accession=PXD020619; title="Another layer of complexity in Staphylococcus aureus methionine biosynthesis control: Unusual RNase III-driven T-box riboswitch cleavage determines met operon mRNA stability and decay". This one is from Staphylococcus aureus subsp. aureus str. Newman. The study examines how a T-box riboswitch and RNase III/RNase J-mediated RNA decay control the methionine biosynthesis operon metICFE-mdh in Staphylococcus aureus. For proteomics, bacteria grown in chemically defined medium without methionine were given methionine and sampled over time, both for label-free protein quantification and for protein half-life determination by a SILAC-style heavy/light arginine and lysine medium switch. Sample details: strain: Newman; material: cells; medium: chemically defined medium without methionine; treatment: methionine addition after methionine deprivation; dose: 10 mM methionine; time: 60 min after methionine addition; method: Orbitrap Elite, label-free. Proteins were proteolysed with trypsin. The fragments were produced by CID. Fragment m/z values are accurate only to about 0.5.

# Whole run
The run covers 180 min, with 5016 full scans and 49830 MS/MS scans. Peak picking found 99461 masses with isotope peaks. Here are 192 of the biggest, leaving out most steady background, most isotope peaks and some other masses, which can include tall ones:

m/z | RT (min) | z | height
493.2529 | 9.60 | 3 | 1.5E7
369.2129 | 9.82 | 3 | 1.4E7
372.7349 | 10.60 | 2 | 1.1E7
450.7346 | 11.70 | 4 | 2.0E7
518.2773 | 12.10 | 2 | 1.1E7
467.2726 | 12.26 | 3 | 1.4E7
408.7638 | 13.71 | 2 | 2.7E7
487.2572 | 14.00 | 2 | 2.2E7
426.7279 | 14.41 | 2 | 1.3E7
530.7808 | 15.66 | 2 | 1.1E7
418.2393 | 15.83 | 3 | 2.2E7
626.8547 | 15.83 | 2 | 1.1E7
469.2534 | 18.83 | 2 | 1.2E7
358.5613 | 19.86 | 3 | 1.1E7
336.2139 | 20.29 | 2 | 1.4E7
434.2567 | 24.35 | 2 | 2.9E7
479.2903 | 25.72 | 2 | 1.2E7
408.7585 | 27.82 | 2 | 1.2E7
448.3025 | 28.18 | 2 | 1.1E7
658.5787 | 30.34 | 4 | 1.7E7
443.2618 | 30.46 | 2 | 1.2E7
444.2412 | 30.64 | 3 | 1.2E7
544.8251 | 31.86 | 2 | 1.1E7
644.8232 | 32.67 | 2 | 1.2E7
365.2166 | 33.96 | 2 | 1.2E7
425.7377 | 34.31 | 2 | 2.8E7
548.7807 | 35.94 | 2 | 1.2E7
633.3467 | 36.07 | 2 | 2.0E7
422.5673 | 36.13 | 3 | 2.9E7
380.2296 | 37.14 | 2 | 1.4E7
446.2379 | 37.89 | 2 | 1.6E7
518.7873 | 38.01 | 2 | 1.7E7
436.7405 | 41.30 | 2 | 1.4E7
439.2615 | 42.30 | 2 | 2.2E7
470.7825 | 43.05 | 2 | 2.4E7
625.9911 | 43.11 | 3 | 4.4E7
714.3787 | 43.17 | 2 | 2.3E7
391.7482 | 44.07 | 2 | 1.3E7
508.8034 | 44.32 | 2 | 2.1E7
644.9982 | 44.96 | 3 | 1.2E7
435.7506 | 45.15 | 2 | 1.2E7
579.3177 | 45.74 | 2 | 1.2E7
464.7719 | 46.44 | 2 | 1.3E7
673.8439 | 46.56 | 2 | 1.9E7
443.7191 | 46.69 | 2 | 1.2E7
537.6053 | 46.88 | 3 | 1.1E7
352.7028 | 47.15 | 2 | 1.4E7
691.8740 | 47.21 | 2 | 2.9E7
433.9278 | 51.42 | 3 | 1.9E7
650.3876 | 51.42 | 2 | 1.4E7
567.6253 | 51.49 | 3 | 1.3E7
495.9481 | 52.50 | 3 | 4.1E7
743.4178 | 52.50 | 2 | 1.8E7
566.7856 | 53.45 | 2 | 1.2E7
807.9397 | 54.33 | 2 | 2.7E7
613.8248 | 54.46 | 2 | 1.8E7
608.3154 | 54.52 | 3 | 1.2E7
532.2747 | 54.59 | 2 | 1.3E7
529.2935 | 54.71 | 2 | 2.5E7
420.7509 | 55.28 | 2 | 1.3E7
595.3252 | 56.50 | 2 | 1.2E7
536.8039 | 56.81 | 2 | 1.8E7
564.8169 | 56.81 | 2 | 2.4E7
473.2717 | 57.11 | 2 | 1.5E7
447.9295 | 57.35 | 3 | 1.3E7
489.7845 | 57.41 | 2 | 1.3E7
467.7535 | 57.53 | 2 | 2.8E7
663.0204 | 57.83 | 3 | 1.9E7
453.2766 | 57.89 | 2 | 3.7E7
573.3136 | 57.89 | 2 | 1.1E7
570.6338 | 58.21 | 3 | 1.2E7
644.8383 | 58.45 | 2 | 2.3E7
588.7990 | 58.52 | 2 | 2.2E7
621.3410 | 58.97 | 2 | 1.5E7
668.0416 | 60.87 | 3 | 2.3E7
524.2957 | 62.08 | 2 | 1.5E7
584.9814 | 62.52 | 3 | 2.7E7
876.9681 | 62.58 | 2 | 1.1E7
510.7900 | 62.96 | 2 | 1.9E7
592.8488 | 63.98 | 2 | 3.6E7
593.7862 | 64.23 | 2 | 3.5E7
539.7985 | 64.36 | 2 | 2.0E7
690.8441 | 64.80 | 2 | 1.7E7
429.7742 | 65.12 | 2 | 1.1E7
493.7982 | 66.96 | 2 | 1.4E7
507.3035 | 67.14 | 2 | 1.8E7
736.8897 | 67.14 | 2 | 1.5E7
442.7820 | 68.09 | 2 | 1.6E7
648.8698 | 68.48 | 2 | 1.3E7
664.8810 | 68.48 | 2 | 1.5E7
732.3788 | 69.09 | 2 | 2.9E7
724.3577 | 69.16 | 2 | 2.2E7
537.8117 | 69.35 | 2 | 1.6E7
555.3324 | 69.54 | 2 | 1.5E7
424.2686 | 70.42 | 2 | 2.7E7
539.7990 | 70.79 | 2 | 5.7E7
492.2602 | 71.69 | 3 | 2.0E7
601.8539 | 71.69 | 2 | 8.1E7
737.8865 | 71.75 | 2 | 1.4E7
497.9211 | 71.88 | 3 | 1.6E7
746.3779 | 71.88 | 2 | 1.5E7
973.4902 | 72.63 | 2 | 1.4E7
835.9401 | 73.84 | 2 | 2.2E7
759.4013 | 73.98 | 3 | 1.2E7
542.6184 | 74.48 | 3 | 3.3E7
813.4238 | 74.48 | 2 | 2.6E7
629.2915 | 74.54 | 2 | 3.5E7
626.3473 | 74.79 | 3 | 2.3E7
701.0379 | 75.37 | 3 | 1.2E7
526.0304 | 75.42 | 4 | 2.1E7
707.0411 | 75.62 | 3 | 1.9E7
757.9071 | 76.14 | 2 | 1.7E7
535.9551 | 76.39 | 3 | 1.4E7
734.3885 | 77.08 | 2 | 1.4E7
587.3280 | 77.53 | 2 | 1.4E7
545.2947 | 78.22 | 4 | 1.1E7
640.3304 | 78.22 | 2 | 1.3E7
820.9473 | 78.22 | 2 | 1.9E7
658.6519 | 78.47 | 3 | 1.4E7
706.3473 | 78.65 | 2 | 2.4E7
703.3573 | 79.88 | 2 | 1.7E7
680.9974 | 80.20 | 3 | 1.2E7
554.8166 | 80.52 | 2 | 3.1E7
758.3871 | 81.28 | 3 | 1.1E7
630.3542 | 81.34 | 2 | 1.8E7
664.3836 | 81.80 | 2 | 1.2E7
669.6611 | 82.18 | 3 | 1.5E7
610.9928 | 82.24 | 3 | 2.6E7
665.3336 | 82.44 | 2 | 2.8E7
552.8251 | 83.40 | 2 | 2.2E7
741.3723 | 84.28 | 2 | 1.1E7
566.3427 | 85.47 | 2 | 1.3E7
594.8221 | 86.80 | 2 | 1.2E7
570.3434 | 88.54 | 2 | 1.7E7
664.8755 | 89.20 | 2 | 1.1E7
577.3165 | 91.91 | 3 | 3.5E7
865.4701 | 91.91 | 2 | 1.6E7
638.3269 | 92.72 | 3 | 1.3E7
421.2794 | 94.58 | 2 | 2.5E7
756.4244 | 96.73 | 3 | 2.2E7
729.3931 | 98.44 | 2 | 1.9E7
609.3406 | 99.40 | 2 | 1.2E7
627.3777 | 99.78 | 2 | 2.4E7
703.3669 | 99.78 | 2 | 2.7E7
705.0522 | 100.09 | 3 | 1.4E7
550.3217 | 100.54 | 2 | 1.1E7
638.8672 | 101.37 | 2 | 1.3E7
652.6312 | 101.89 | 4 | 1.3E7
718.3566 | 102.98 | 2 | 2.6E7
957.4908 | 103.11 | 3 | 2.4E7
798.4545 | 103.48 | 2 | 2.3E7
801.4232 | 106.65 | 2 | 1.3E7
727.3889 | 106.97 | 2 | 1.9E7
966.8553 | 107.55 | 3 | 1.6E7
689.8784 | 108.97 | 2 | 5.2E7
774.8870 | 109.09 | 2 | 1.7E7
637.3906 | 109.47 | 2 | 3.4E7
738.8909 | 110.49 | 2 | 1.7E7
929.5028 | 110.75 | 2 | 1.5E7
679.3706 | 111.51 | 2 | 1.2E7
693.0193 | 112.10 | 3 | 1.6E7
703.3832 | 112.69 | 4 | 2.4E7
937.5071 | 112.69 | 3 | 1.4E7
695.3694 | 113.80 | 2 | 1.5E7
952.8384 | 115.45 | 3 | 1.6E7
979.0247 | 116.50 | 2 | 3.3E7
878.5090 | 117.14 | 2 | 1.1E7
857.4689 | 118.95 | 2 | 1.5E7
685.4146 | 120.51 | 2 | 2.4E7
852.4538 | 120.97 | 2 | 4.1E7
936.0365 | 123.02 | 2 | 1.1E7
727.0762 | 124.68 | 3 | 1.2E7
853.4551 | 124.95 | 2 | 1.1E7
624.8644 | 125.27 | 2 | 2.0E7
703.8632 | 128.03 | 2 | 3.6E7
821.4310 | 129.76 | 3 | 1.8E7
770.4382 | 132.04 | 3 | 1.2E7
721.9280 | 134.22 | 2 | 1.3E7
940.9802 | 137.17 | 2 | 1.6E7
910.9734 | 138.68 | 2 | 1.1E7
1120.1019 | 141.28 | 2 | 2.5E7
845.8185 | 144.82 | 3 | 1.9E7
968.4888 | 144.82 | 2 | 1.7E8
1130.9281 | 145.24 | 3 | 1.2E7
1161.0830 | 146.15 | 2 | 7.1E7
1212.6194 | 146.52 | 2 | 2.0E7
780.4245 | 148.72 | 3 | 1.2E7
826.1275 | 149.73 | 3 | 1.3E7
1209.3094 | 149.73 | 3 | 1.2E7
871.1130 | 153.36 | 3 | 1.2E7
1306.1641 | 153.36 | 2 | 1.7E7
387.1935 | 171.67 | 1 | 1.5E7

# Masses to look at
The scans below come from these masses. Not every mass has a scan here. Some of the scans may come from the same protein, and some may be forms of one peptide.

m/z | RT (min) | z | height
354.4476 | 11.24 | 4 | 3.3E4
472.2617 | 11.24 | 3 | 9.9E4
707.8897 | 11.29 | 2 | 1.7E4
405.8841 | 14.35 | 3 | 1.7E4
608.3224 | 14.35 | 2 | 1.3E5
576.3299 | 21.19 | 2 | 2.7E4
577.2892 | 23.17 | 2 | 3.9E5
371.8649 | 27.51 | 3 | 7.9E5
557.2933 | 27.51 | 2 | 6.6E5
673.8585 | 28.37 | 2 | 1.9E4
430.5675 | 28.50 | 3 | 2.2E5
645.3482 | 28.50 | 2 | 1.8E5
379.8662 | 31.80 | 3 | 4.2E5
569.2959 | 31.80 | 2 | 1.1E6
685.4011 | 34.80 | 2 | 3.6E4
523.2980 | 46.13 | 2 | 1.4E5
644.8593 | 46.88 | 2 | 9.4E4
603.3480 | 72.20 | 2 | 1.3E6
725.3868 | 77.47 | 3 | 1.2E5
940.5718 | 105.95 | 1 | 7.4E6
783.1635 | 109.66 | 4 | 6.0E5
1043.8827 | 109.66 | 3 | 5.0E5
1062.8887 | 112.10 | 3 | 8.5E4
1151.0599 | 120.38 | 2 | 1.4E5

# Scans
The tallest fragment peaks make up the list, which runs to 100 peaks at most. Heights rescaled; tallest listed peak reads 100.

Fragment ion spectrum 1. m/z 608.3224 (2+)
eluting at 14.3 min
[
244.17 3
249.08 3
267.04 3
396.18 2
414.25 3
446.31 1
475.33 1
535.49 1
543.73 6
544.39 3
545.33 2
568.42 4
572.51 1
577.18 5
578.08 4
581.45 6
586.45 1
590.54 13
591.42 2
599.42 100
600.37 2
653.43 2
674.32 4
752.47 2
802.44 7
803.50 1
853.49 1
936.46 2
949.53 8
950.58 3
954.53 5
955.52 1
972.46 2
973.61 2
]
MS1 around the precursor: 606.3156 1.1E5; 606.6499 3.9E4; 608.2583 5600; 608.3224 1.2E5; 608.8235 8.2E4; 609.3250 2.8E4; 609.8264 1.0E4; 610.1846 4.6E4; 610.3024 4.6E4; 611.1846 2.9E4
Match: EHFKEVTTPK - firm, 99%
Interpreted peaks: y2 244.17, b2-H2O 249.08, b2 267.04, b3-H2O 396.18, b3 414.25, y9^2+ 543.73, precursor-H2O^2+ 599.42, y6 674.32, y7 802.44, y7 isotope 803.50, y8 949.53, y8 isotope 950.58, b8-H2O 954.53, b8 972.46, b8 isotope 973.61

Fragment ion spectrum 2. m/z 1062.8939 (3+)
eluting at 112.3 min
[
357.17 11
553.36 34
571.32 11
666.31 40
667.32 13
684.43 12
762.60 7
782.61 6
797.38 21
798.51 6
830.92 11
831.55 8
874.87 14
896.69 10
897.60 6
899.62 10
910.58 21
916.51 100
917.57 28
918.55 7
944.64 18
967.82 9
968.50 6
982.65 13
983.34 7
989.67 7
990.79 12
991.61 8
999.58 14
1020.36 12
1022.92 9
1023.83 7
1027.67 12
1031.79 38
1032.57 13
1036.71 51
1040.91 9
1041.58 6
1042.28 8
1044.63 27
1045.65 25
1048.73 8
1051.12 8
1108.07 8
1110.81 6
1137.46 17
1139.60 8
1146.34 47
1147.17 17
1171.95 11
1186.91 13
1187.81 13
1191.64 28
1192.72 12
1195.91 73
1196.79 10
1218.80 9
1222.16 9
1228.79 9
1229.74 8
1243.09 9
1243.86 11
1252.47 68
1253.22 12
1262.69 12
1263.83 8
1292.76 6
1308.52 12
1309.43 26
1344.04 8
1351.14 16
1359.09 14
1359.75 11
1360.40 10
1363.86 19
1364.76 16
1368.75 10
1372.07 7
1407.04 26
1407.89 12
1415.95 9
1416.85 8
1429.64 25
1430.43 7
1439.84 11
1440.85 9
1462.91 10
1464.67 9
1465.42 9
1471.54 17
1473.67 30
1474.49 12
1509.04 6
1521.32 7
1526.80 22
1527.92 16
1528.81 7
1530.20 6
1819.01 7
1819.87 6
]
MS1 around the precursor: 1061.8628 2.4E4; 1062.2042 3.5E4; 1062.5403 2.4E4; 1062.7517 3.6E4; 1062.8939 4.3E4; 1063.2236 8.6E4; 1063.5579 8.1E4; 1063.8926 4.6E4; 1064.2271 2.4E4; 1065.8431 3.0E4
Match: (+57.02)-ALDLTLLVNDKDASPTVTAFKPNTNDEVK - fair, 75%; ALD(+57.02)LTLLVNDKDASPTVTAFKPNTNDEVK - speculative, 5%; none of these - speculative, 20%
Localization is not certain.
Interpreted peaks (first sequence): b3 357.17, b5-H2O 553.36, b5 571.32, b6-H2O or b19^3+ 666.31, b6 684.43, y14^2+ 782.61, b7 797.38, b7 isotope 798.51, y15^2+ 830.92, y16^2+ 874.87, b8 896.69, b8 isotope 897.60, y8 916.51, y8 isotope 917.57, y18^2+ 967.82, a9 or y27^3+ 982.65, b19-H2O^2+ 989.67, y28^3+ 1020.36, y19^2+ 1031.79, y9 1044.63, y21^2+ 1146.34, y10 1191.64, y10 isotope 1192.72, y22^2+ 1195.91, y23^2+ 1252.47, y11 1262.69, y11 isotope 1263.83, y12 1363.86, y12 isotope 1364.76, b12 1368.75, b26^2+ or y26-H2O^2+ 1407.04, y26^2+ 1415.95, b13 1439.84, b13 isotope 1440.85, y13 1462.91, b27^2+ 1471.54, y27^2+ 1473.67, b14 1526.80, b14 isotope 1527.92, y28^2+ 1530.20, y17 1819.01, y17 isotope 1819.87

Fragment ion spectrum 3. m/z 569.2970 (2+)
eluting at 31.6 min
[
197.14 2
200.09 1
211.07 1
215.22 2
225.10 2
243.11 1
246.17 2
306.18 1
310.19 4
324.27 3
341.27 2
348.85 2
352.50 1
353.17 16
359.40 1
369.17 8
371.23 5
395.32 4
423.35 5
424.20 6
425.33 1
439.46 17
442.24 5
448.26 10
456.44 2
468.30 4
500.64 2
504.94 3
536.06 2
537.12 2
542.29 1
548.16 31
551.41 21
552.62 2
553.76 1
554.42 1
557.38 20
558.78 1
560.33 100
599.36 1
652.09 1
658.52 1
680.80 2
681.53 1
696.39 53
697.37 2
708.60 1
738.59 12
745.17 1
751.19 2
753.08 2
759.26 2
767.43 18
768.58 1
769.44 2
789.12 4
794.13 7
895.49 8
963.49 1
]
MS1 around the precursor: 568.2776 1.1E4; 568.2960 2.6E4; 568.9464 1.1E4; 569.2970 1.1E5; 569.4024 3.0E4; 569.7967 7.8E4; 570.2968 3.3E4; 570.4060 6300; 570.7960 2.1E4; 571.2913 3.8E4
Match: EIQAPMVGHR - firm, 99%
Interpreted peaks: a2 215.22, b2-H2O 225.10, y6^2+ 348.85, b3-H2O 353.17, y3 369.17, b3 371.23, b4-H2O 424.20, b4 442.24, y8^2+ 448.26, y4 468.30, y9^2+ 504.94, precursor-H2O^2+ 560.33, y6 696.39, y6 isotope 697.37, y7 767.43, y7 isotope 768.58, b7 769.44, y8 895.49

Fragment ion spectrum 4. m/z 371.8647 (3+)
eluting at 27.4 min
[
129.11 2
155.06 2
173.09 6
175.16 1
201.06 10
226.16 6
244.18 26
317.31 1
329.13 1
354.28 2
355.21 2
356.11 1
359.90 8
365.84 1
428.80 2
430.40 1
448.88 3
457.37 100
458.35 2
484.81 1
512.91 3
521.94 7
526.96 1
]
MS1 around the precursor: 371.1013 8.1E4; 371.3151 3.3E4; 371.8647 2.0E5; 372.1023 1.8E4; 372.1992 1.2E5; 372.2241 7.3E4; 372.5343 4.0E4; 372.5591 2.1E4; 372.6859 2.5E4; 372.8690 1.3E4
Match: AEGFNHVIAR - firm, 99%
Interpreted peaks: a2 173.09, b2 201.06, y8^2+ 457.37, y9-H2O^2+ 512.91, y9^2+ 521.94

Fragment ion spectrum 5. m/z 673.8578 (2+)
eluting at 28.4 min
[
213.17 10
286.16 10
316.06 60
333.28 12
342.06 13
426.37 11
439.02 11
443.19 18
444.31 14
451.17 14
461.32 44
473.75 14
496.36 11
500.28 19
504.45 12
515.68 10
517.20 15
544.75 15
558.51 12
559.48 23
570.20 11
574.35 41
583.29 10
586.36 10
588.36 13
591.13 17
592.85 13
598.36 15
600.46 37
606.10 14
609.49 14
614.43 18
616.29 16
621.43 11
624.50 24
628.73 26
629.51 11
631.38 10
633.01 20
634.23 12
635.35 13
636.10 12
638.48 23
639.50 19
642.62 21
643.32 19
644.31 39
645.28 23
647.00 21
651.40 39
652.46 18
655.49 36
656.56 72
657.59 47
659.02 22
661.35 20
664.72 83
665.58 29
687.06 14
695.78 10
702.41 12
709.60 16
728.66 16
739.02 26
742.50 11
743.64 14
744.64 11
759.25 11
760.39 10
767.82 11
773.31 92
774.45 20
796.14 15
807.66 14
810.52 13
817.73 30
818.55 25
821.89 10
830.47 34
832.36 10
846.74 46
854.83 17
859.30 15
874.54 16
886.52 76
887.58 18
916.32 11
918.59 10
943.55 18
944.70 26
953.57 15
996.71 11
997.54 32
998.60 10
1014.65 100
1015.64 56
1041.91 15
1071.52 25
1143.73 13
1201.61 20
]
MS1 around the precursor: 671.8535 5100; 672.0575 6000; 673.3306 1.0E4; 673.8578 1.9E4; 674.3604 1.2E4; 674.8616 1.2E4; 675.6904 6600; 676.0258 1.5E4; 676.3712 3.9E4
Match: FK(+57.02)QIAQTYYK - fair, 70%; (+57.02)-FKQIAQTYYK - speculative, 5%; none of these - speculative, 25%
Localization is not certain.
Interpreted peaks (first sequence): b2 333.28, b3-H2O 443.19, b3 461.32, y4 or b4 574.35, y9^2+ 600.46, precursor-H2O^2+ 664.72, y5 702.41, y6 773.31, y6 isotope 774.45, b7 874.54, y7 886.52, y7 isotope 887.58, y8 1014.65, y8 isotope 1015.64

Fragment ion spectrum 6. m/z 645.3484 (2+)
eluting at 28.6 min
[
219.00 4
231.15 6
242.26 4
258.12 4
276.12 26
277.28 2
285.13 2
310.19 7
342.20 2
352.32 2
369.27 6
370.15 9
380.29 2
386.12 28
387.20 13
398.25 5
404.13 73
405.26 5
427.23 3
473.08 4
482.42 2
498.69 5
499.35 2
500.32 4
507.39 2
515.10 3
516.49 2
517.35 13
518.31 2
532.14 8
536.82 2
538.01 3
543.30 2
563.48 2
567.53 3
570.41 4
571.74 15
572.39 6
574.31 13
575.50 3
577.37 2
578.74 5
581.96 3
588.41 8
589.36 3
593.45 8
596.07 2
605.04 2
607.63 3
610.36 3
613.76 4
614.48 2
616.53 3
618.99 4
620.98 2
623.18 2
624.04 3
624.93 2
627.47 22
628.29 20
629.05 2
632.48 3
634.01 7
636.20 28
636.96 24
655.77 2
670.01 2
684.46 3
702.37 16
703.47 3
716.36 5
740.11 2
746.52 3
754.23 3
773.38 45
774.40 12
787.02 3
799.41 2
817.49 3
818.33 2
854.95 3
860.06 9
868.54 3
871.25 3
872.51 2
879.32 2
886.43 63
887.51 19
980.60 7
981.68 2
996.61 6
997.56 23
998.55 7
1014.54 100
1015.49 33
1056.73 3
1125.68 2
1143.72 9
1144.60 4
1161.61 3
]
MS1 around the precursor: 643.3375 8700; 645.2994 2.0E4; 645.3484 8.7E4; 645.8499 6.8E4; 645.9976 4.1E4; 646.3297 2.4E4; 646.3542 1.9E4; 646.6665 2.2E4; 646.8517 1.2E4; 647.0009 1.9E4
Match: FKQIAQTYYK - firm, 99%
Interpreted peaks: b2-H2O 258.12, b2 276.12, y2 310.19, b3-H2O 386.12, b3 404.13, b3 isotope 405.26, b4-H2O 499.35, b4-NH3 500.32, b4 517.35, b4 isotope 518.31, b5-H2O 570.41, y9^2+ 571.74, y4 574.31, y4 isotope 575.50, b5 588.41, b5 isotope 589.36, precursor-H2O^2+ 636.20, y5 702.37, y5 isotope 703.47, b6 716.36, y6 773.38, y6 isotope 774.40, b7-H2O 799.41, b7 817.49, y7-H2O 868.54, y7 886.43, y7 isotope 887.51, b8 980.60, b8 isotope 981.68, y8-H2O 996.61, y8-NH3 997.56, y8-NH3 isotope 998.55, y8 1014.54, y8 isotope 1015.49, b9 1143.72, b9 isotope 1144.60

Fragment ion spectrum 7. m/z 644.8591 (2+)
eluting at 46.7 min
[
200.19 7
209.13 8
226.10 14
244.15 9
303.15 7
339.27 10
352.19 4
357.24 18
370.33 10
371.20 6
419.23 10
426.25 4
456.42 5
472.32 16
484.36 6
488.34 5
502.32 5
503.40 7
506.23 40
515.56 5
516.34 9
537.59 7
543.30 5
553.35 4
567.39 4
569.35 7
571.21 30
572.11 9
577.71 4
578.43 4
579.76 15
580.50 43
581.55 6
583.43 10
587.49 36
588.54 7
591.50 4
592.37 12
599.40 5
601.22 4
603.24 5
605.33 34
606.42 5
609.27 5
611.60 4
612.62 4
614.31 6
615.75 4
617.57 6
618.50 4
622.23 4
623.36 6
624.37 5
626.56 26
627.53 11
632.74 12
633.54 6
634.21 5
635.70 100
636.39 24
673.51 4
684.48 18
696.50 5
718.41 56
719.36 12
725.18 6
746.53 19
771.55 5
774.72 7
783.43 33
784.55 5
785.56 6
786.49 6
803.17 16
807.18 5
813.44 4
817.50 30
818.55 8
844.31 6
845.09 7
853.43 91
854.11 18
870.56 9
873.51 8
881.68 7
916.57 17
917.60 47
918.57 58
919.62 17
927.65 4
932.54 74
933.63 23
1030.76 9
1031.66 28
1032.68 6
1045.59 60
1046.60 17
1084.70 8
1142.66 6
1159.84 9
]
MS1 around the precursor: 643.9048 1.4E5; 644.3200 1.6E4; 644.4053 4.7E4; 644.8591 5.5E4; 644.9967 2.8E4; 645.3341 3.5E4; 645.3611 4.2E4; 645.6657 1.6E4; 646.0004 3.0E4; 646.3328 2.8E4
Match: DKIDVLVSGSQK - firm, 99%
Interpreted peaks: b2-H2O 226.10, b2 244.15, y6^2+ 303.15, b3-H2O 339.27, b3 357.24, y4 419.23, b4 472.32, y5-H2O 488.34, y5 506.23, a5 543.30, b5-H2O 553.35, b5 571.21, b5 isotope 572.11, y11^2+ 587.49, y6 605.33, y6 isotope 606.42, precursor-H2O^2+ 635.70, b6 684.48, y7 718.41, y7 isotope 719.36, b7 783.43, b7 isotope 784.55, y8 817.50, y8 isotope 818.55, b8-NH3 853.43, b8 870.56, b9 927.65, y9 932.54, y9 isotope 933.63, y10 1045.59, y10 isotope 1046.60, b11 1142.66

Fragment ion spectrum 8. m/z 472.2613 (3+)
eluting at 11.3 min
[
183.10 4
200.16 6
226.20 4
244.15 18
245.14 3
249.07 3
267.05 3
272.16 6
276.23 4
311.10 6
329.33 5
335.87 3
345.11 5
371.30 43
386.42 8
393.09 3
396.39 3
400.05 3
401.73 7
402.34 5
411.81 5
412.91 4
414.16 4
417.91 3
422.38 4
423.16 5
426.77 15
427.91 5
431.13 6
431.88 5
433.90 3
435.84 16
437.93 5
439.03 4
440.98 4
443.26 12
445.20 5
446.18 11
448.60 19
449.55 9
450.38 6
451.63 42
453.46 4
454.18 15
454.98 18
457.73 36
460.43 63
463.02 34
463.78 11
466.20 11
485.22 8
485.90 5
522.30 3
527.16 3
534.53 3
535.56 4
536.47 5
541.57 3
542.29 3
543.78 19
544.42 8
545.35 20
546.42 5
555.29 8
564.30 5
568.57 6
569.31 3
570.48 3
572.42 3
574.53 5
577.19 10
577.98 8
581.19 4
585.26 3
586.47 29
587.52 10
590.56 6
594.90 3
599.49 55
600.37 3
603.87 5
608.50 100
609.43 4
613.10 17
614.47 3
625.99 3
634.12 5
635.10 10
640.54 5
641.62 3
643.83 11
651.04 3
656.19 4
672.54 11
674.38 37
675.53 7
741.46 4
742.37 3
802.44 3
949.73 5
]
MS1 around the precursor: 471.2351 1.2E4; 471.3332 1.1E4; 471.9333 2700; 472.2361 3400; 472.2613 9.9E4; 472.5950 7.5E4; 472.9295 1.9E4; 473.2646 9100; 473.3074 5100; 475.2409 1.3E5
Compared with scan 1, this peptide measures about 199.13 Da heavier. The peaks in common include that scan's y2, y6, y7 and y9^2+. Shifted by that mass: scan 1's b2 to 466.20 (b4 here).
Match: AKEHFKEVTTPK - firm, 99%
Interpreted peaks: b2-NH3 183.10, b2 200.16, y2 244.15, y3 345.11, b6^2+ 371.30, y7^2+ 401.73, b7-H2O^2+ 426.77, b7^2+ 435.84, y4 446.18, y11^3+ 448.60, b4 466.20, b8^2+ 485.22, y9^2+ 543.78, y5 545.35, y5 isotope 546.42, b10-H2O^2+ 577.19, b10^2+ 586.47, y10-H2O^2+ 599.49, y10^2+ 608.50, b11^2+ 635.10, y11^2+ 672.54, y6 674.38, y6 isotope 675.53, b6 741.46, y7 802.44

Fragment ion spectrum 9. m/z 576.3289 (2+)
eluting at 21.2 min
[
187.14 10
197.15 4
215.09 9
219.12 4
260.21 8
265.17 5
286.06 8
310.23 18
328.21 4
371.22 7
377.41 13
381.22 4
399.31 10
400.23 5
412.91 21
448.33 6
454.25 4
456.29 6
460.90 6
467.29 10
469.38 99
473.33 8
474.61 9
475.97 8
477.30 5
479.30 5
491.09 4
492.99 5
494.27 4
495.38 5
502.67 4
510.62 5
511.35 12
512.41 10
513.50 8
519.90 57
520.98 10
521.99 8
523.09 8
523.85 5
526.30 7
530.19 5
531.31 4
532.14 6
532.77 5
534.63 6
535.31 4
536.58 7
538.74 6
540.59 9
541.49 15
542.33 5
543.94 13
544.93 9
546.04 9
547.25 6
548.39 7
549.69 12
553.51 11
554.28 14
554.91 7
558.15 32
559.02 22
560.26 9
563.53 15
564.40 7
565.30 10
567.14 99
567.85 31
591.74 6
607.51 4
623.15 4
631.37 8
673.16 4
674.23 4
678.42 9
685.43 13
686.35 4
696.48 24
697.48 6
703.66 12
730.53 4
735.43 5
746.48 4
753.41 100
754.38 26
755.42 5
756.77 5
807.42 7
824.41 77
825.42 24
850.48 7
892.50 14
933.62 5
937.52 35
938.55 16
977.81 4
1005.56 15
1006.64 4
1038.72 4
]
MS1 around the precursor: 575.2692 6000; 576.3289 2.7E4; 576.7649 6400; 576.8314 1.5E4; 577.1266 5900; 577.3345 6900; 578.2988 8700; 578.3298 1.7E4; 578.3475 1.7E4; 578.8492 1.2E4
Match: ITIAGGQGH(+57.02)LK - fair, 75%; none of these - speculative, 25%
Interpreted peaks: a2 187.14, b2-H2O 197.15, b2 215.09, y2 260.21, b3-H2O 310.23, b3 328.21, a4 371.22, y7^2+ 377.41, b4-H2O 381.22, b4 399.31, y8^2+ 412.91, y3 454.25, b5 456.29, y9^2+ 469.38, b6-H2O 495.38, y4 511.35, y10^2+ 519.90, precursor-H2O^2+ 567.14, y6-H2O 678.42, y6 696.48, y6 isotope 697.48, y7-H2O 735.43, y7 753.41, y7 isotope 754.38, y8-NH3 807.42, y8 824.41, y8 isotope 825.42, b9 892.50, y9 937.52, y9 isotope 938.55, b10 1005.56, b10 isotope 1006.64

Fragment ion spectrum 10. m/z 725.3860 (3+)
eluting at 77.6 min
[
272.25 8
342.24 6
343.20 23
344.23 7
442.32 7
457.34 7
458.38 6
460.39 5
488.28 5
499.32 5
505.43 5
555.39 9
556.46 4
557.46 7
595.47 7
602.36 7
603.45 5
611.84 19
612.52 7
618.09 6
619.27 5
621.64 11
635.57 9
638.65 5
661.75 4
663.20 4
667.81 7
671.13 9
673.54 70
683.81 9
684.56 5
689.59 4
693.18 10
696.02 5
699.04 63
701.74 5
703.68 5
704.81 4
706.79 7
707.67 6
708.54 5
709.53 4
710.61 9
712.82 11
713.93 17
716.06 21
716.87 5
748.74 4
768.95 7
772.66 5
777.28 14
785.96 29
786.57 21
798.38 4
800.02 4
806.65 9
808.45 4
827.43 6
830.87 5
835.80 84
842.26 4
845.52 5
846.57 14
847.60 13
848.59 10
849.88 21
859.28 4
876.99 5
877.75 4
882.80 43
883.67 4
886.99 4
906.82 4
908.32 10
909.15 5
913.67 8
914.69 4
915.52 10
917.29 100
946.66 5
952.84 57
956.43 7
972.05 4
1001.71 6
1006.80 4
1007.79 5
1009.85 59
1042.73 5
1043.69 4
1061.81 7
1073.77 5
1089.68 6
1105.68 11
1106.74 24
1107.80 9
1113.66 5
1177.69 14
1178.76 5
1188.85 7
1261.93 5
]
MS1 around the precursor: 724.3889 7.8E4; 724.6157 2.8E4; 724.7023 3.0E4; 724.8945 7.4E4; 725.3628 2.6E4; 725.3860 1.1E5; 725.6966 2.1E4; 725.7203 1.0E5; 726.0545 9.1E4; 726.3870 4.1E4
Match: GVNAYVETVKAEGFNHVIAR - firm, 99%
Interpreted peaks: y5 595.47, y16^3+ 611.84, y11^2+ 621.64, y17^3+ 635.57, y12^2+ 671.13, y18^3+ 673.54, y14^2+ 785.96, y15^2+ 835.80, b16-H2O^2+ 849.88, b17^2+ or y16-H2O^2+ 908.32, y8 913.67, y8 isotope 914.69, b9-H2O 915.52, y16^2+ 917.29, y17^2+ 952.84, y18^2+ 1009.85, y10 1113.66

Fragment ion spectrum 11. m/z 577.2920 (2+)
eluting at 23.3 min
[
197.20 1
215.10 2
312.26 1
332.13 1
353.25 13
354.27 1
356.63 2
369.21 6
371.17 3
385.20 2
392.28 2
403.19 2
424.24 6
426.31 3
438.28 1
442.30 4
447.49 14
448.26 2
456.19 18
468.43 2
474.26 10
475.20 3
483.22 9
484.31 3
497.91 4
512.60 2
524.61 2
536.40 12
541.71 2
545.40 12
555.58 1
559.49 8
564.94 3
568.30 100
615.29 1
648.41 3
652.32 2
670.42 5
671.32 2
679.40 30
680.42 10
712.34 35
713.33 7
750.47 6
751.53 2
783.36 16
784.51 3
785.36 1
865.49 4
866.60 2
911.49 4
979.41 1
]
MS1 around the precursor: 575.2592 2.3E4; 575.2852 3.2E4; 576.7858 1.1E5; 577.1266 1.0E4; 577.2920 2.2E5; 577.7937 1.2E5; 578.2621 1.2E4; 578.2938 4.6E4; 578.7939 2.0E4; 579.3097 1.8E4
Compared with scan 3, this peptide measures about 15.99 Da heavier. Recurring here: scan 3's b3, b4 and y3. Moved by the same mass, divided by the ion's charge: that scan's y6 to 712.34, y6^2+ to 356.63, y7 to 783.36, y8 to 911.49, y8^2+ to 456.19.
Match: EIQAPM(+15.99)VGHR - firm, 99%
Interpreted peaks: a2 215.10, b3-H2O 353.25, y6^2+ 356.63, y3 369.21, b3 371.17, y7^2+ 392.28, b4-H2O 424.24, b4 442.30, y8^2+ 456.19, precursor-H2O^2+ 568.30, y6 712.34, y6 isotope 713.33, y7 783.36, y7 isotope 784.51, y8 911.49

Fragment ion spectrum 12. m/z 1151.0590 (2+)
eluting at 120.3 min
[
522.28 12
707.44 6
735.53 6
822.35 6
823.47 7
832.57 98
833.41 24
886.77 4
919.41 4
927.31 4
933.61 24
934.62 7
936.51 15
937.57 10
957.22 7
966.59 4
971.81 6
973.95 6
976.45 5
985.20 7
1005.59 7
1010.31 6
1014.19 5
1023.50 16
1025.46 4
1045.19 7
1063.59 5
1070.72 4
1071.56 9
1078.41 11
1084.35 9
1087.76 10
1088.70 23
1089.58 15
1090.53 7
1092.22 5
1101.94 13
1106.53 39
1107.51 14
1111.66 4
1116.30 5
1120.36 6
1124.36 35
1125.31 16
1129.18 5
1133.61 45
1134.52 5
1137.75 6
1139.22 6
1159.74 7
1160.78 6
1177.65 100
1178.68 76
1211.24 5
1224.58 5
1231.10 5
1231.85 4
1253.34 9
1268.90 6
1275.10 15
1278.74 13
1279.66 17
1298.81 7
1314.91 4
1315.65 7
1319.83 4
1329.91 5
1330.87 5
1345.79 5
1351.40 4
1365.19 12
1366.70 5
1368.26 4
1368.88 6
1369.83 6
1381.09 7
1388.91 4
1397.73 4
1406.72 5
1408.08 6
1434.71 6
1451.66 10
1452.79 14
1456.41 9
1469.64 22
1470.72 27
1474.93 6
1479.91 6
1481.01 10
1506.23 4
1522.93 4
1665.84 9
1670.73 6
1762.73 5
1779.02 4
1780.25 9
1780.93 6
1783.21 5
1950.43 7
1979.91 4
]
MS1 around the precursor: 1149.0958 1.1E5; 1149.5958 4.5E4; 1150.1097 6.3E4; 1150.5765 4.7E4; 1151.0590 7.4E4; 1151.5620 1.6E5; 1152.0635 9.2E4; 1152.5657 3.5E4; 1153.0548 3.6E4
Match: (+57.02)-YISSQADNSTPFTPNVSLFR - fair, 70%; none of these - speculative, 30%
Interpreted peaks: y4 522.28, b6 707.44, y6 735.53, b7 822.35, y7 832.57, y7 isotope 833.41, b8-NH3 919.41, y8 933.61, y8 isotope 934.62, b8 936.51, b8 isotope 937.57, b9-H2O 1005.59, b9 1023.50, y9-NH3 1063.59, b10-H2O 1106.53, b10 1124.36, b10 isotope 1125.31, y10-H2O 1159.74, y10 1177.65, y10 isotope 1178.68, y11 1278.74, b13-H2O 1451.66, b13-NH3 1452.79, b13 1469.64, y13 1479.91, y15 1665.84, b16-NH3 1762.73, b18 1979.91

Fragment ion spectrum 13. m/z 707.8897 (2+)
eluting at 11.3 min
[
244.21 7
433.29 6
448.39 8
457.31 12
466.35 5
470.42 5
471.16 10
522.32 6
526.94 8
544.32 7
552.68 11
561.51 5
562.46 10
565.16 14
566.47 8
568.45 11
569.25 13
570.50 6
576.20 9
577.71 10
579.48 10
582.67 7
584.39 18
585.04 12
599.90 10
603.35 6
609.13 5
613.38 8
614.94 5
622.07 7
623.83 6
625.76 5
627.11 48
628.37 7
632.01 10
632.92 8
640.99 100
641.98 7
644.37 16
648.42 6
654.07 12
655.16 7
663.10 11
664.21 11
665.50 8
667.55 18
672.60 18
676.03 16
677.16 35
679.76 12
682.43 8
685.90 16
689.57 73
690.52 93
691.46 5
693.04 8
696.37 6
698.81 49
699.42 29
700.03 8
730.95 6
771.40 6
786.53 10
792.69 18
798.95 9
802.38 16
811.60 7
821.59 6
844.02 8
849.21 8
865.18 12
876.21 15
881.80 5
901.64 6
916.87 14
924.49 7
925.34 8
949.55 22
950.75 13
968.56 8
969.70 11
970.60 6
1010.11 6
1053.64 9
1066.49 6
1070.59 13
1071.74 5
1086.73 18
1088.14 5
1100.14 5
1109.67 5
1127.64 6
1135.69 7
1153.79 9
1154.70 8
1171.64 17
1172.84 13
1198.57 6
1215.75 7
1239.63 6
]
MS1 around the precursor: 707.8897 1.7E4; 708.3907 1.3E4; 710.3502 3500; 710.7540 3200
The same neutral mass as scan 8, in a different charge state and at about the same time. Shared peaks include scan 8's b4, y2, y7 and y11^2+.
Match: AKEHFKEVTTPK - firm, 99%
Interpreted peaks: y2 244.21, b4 466.35, b5 613.38, y11^2+ 672.60, precursor-H2O^2+ 698.81, y7 802.38, y8 949.55, b9-NH3 1053.64, b9 1070.59, b9 isotope 1071.74, y9 1086.73, b10 1171.64, y10-NH3 1198.57, y10 1215.75

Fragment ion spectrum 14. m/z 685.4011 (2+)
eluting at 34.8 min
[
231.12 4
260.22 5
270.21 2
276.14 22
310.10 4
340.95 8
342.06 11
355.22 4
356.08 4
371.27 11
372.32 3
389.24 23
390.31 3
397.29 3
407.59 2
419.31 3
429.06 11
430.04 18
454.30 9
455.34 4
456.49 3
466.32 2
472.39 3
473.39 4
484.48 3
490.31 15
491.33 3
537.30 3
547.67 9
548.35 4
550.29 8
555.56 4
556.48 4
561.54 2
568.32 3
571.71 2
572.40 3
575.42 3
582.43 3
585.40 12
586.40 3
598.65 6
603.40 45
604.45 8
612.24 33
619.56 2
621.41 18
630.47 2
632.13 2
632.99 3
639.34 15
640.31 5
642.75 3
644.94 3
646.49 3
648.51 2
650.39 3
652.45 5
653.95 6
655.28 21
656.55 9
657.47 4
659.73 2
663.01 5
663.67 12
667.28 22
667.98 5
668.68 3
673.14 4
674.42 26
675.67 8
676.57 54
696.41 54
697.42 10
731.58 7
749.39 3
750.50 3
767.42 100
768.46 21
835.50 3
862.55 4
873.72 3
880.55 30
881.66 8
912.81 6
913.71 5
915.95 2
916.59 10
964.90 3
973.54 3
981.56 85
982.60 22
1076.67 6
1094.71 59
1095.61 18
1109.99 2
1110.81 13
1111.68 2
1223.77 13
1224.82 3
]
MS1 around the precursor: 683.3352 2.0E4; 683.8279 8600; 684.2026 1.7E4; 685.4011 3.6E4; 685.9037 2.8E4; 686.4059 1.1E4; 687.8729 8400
Match: FKITIAGGQGHLK - firm, 99%
Interpreted peaks: y2 260.22, b2 276.14, b3-H2O 371.27, b3 389.24, b3 isotope 390.31, y3 397.29, y4 454.30, b4-H2O 472.39, b4 490.31, a5 575.42, y5 582.43, b5-H2O 585.40, b5 603.40, b5 isotope 604.45, y12^2+ or b12^2+ 612.24, y6 639.34, y6 isotope 640.31, a6 646.49, b6 674.42, precursor-H2O^2+ 676.57, y7 696.41, y7 isotope 697.42, b7 731.58, y8-H2O 749.39, y8 767.42, y8 isotope 768.46, y9 880.55, y9 isotope 881.66, b9 916.59, b10 973.54, y10 981.56, y10 isotope 982.60, y11-H2O 1076.67, y11 1094.71, y11 isotope 1095.61, b12 1223.77, b12 isotope 1224.82

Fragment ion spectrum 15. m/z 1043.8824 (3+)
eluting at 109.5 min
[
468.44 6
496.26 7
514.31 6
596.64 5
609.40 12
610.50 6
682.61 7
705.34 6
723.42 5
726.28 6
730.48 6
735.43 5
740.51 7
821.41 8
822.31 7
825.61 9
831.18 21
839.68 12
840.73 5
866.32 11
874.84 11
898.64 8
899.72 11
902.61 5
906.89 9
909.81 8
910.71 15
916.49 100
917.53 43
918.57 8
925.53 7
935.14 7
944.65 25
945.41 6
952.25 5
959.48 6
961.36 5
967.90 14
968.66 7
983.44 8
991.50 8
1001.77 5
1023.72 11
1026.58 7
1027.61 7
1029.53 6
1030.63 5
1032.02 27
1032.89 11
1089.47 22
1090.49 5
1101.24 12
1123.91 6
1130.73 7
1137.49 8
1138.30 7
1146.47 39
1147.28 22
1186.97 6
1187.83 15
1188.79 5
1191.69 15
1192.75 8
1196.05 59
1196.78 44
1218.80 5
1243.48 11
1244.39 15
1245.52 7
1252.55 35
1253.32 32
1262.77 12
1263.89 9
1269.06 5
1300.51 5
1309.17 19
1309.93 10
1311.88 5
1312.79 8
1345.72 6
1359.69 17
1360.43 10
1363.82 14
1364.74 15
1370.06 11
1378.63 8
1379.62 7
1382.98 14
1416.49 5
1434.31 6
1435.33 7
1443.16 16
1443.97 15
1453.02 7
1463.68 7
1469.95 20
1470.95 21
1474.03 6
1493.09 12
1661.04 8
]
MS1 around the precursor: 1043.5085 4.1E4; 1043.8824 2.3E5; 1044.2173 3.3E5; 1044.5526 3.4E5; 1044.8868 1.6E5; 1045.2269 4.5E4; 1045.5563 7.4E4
Match: ALDLTLLVNDKDASPTVTAFKPNTNDEVK - firm, 99%
Interpreted peaks: b5 514.31, b6-H2O 609.40, b6-H2O isotope 610.50, y6 705.34, b14^2+ 735.43, b7 740.51, b16-H2O^2+ 825.61, y15^2+ 831.18, b8 839.68, b8 isotope 840.73, y16^2+ 874.84, y25^3+ 906.89, y8 916.49, y8 isotope 917.53, y26^3+ 944.65, y18^2+ 967.90, y9-H2O 1026.58, y19^2+ 1032.02, y20^2+ 1089.47, y21^2+ 1146.47, y10 1191.69, y10 isotope 1192.75, y22^2+ 1196.05, b11 1196.78, y23^2+ 1252.55, y11 1262.77, y24^2+ 1309.17, y25^2+ 1359.69, y12 1363.82, b13-H2O 1364.74, b26^2+ 1378.63, b13 1382.98, b27^2+ 1443.16, b14 1469.95, b14 isotope 1470.95, y15 1661.04

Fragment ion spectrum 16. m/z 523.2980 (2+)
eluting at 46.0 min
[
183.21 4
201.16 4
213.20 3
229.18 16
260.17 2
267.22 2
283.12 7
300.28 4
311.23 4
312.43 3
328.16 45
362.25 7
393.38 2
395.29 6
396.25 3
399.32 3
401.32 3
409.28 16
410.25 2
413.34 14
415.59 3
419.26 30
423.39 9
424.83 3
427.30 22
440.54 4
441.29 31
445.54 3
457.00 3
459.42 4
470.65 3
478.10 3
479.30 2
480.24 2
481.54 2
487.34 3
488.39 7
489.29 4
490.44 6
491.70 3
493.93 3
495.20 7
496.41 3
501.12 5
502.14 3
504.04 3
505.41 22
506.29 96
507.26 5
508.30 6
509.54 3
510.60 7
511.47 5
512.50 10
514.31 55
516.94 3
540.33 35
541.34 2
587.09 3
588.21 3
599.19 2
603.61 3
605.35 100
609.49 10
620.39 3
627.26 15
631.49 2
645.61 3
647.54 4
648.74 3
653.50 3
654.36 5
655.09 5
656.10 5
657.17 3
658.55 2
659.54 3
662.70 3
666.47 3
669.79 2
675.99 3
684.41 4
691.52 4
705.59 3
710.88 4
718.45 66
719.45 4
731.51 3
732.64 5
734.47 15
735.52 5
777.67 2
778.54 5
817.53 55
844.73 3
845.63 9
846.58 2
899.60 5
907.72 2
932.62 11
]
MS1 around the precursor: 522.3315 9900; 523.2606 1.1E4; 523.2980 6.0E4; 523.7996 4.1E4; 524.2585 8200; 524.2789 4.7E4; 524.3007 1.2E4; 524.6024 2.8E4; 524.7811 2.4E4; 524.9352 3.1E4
Compared with scan 7, the neutral mass is about 243.12 Da lighter. The peaks in common include that scan's y4, y5, y6, y7, y8 and y9. Moved by the same mass: scan 7's b4 to 229.18 (b2 here), b5 to 328.16 (b3 here), b6 to 441.29 (b4 here), b7 to 540.33 (b5 here), b8 to 627.26 (b6 here).
Match: IDVLVSGSQK - firm, 99%
Interpreted peaks: a2 201.16, b2 229.18, a3 300.28, b3 328.16, y3 362.25, y8^2+ 409.28, a4 413.34, y4 419.26, b4-H2O 423.39, b4 441.29, y5 506.29, y5 isotope 507.26, precursor-H2O^2+ 514.31, b5 540.33, b5 isotope 541.34, y6 605.35, b6-H2O 609.49, b6 627.26, b7-H2O 666.47, b7 684.41, y7 718.45, y7 isotope 719.45, y8 817.53, b9 899.60, y9 932.62

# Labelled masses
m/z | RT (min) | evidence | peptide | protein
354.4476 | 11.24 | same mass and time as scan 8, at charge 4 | AKEHFKEVTTPK | Aminotransferase, class V (A0A0H3K8Z8)
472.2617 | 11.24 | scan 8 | AKEHFKEVTTPK | Aminotransferase, class V (A0A0H3K8Z8)
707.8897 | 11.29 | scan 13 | AKEHFKEVTTPK | Aminotransferase, class V (A0A0H3K8Z8)
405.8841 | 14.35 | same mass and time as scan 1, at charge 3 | EHFKEVTTPK | Aminotransferase, class V (A0A0H3K8Z8)
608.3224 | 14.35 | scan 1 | EHFKEVTTPK | Aminotransferase, class V (A0A0H3K8Z8)
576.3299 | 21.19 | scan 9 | ITIAGGQGH(+57.02)LK (uncertain) | Aminotransferase, class V (A0A0H3K8Z8), if the peptide is right
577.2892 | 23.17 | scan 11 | EIQAPM(+15.99)VGHR | Aminotransferase, class V (A0A0H3K8Z8)
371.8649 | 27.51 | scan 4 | AEGFNHVIAR | Aminotransferase, class V (A0A0H3K8Z8)
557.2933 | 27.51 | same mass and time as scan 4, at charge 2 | AEGFNHVIAR | Aminotransferase, class V (A0A0H3K8Z8)
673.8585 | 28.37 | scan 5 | FK(+57.02)QIAQTYYK (uncertain) | Aminotransferase, class V (A0A0H3K8Z8), if the peptide is right
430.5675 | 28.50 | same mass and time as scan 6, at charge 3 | FKQIAQTYYK | Aminotransferase, class V (A0A0H3K8Z8)
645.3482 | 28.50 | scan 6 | FKQIAQTYYK | Aminotransferase, class V (A0A0H3K8Z8)
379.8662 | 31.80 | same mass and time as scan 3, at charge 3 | EIQAPMVGHR | Aminotransferase, class V (A0A0H3K8Z8)
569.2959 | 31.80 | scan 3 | EIQAPMVGHR | Aminotransferase, class V (A0A0H3K8Z8)
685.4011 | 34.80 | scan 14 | FKITIAGGQGHLK | Aminotransferase, class V (A0A0H3K8Z8)
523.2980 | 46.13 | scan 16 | IDVLVSGSQK | Aminotransferase, class V (A0A0H3K8Z8)
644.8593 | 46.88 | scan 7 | DKIDVLVSGSQK | Aminotransferase, class V (A0A0H3K8Z8)
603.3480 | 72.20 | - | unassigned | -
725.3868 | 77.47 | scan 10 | GVNAYVETVKAEGFNHVIAR | Aminotransferase, class V (A0A0H3K8Z8)
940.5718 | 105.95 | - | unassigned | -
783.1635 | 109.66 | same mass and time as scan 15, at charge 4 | ALDLTLLVNDKDASPTVTAFKPNTNDEVK | Aminotransferase, class V (A0A0H3K8Z8)
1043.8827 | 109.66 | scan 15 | ALDLTLLVNDKDASPTVTAFKPNTNDEVK | Aminotransferase, class V (A0A0H3K8Z8)
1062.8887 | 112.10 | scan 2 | (+57.02)-ALDLTLLVNDKDASPTVTAFKPNTNDEVK (uncertain) | Aminotransferase, class V (A0A0H3K8Z8), if the peptide is right
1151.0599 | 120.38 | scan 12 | (+57.02)-YISSQADNSTPFTPNVSLFR (uncertain) | Aminotransferase, class V (A0A0H3K8Z8), if the peptide is right

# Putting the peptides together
- Scans 1, 3, 4, 6, 7, 8, 10, 11, 13, 14, 15 and 16: 10 peptides of Aminotransferase, class V (NWMN_1616, A0A0H3K8Z8). These scans cover residues 23-32, 94-103, 184-195, 212-223, 251-270, 284-312 and 322-334 of its 386 residues. Scans 2, 5, 9 and 12 may belong here too.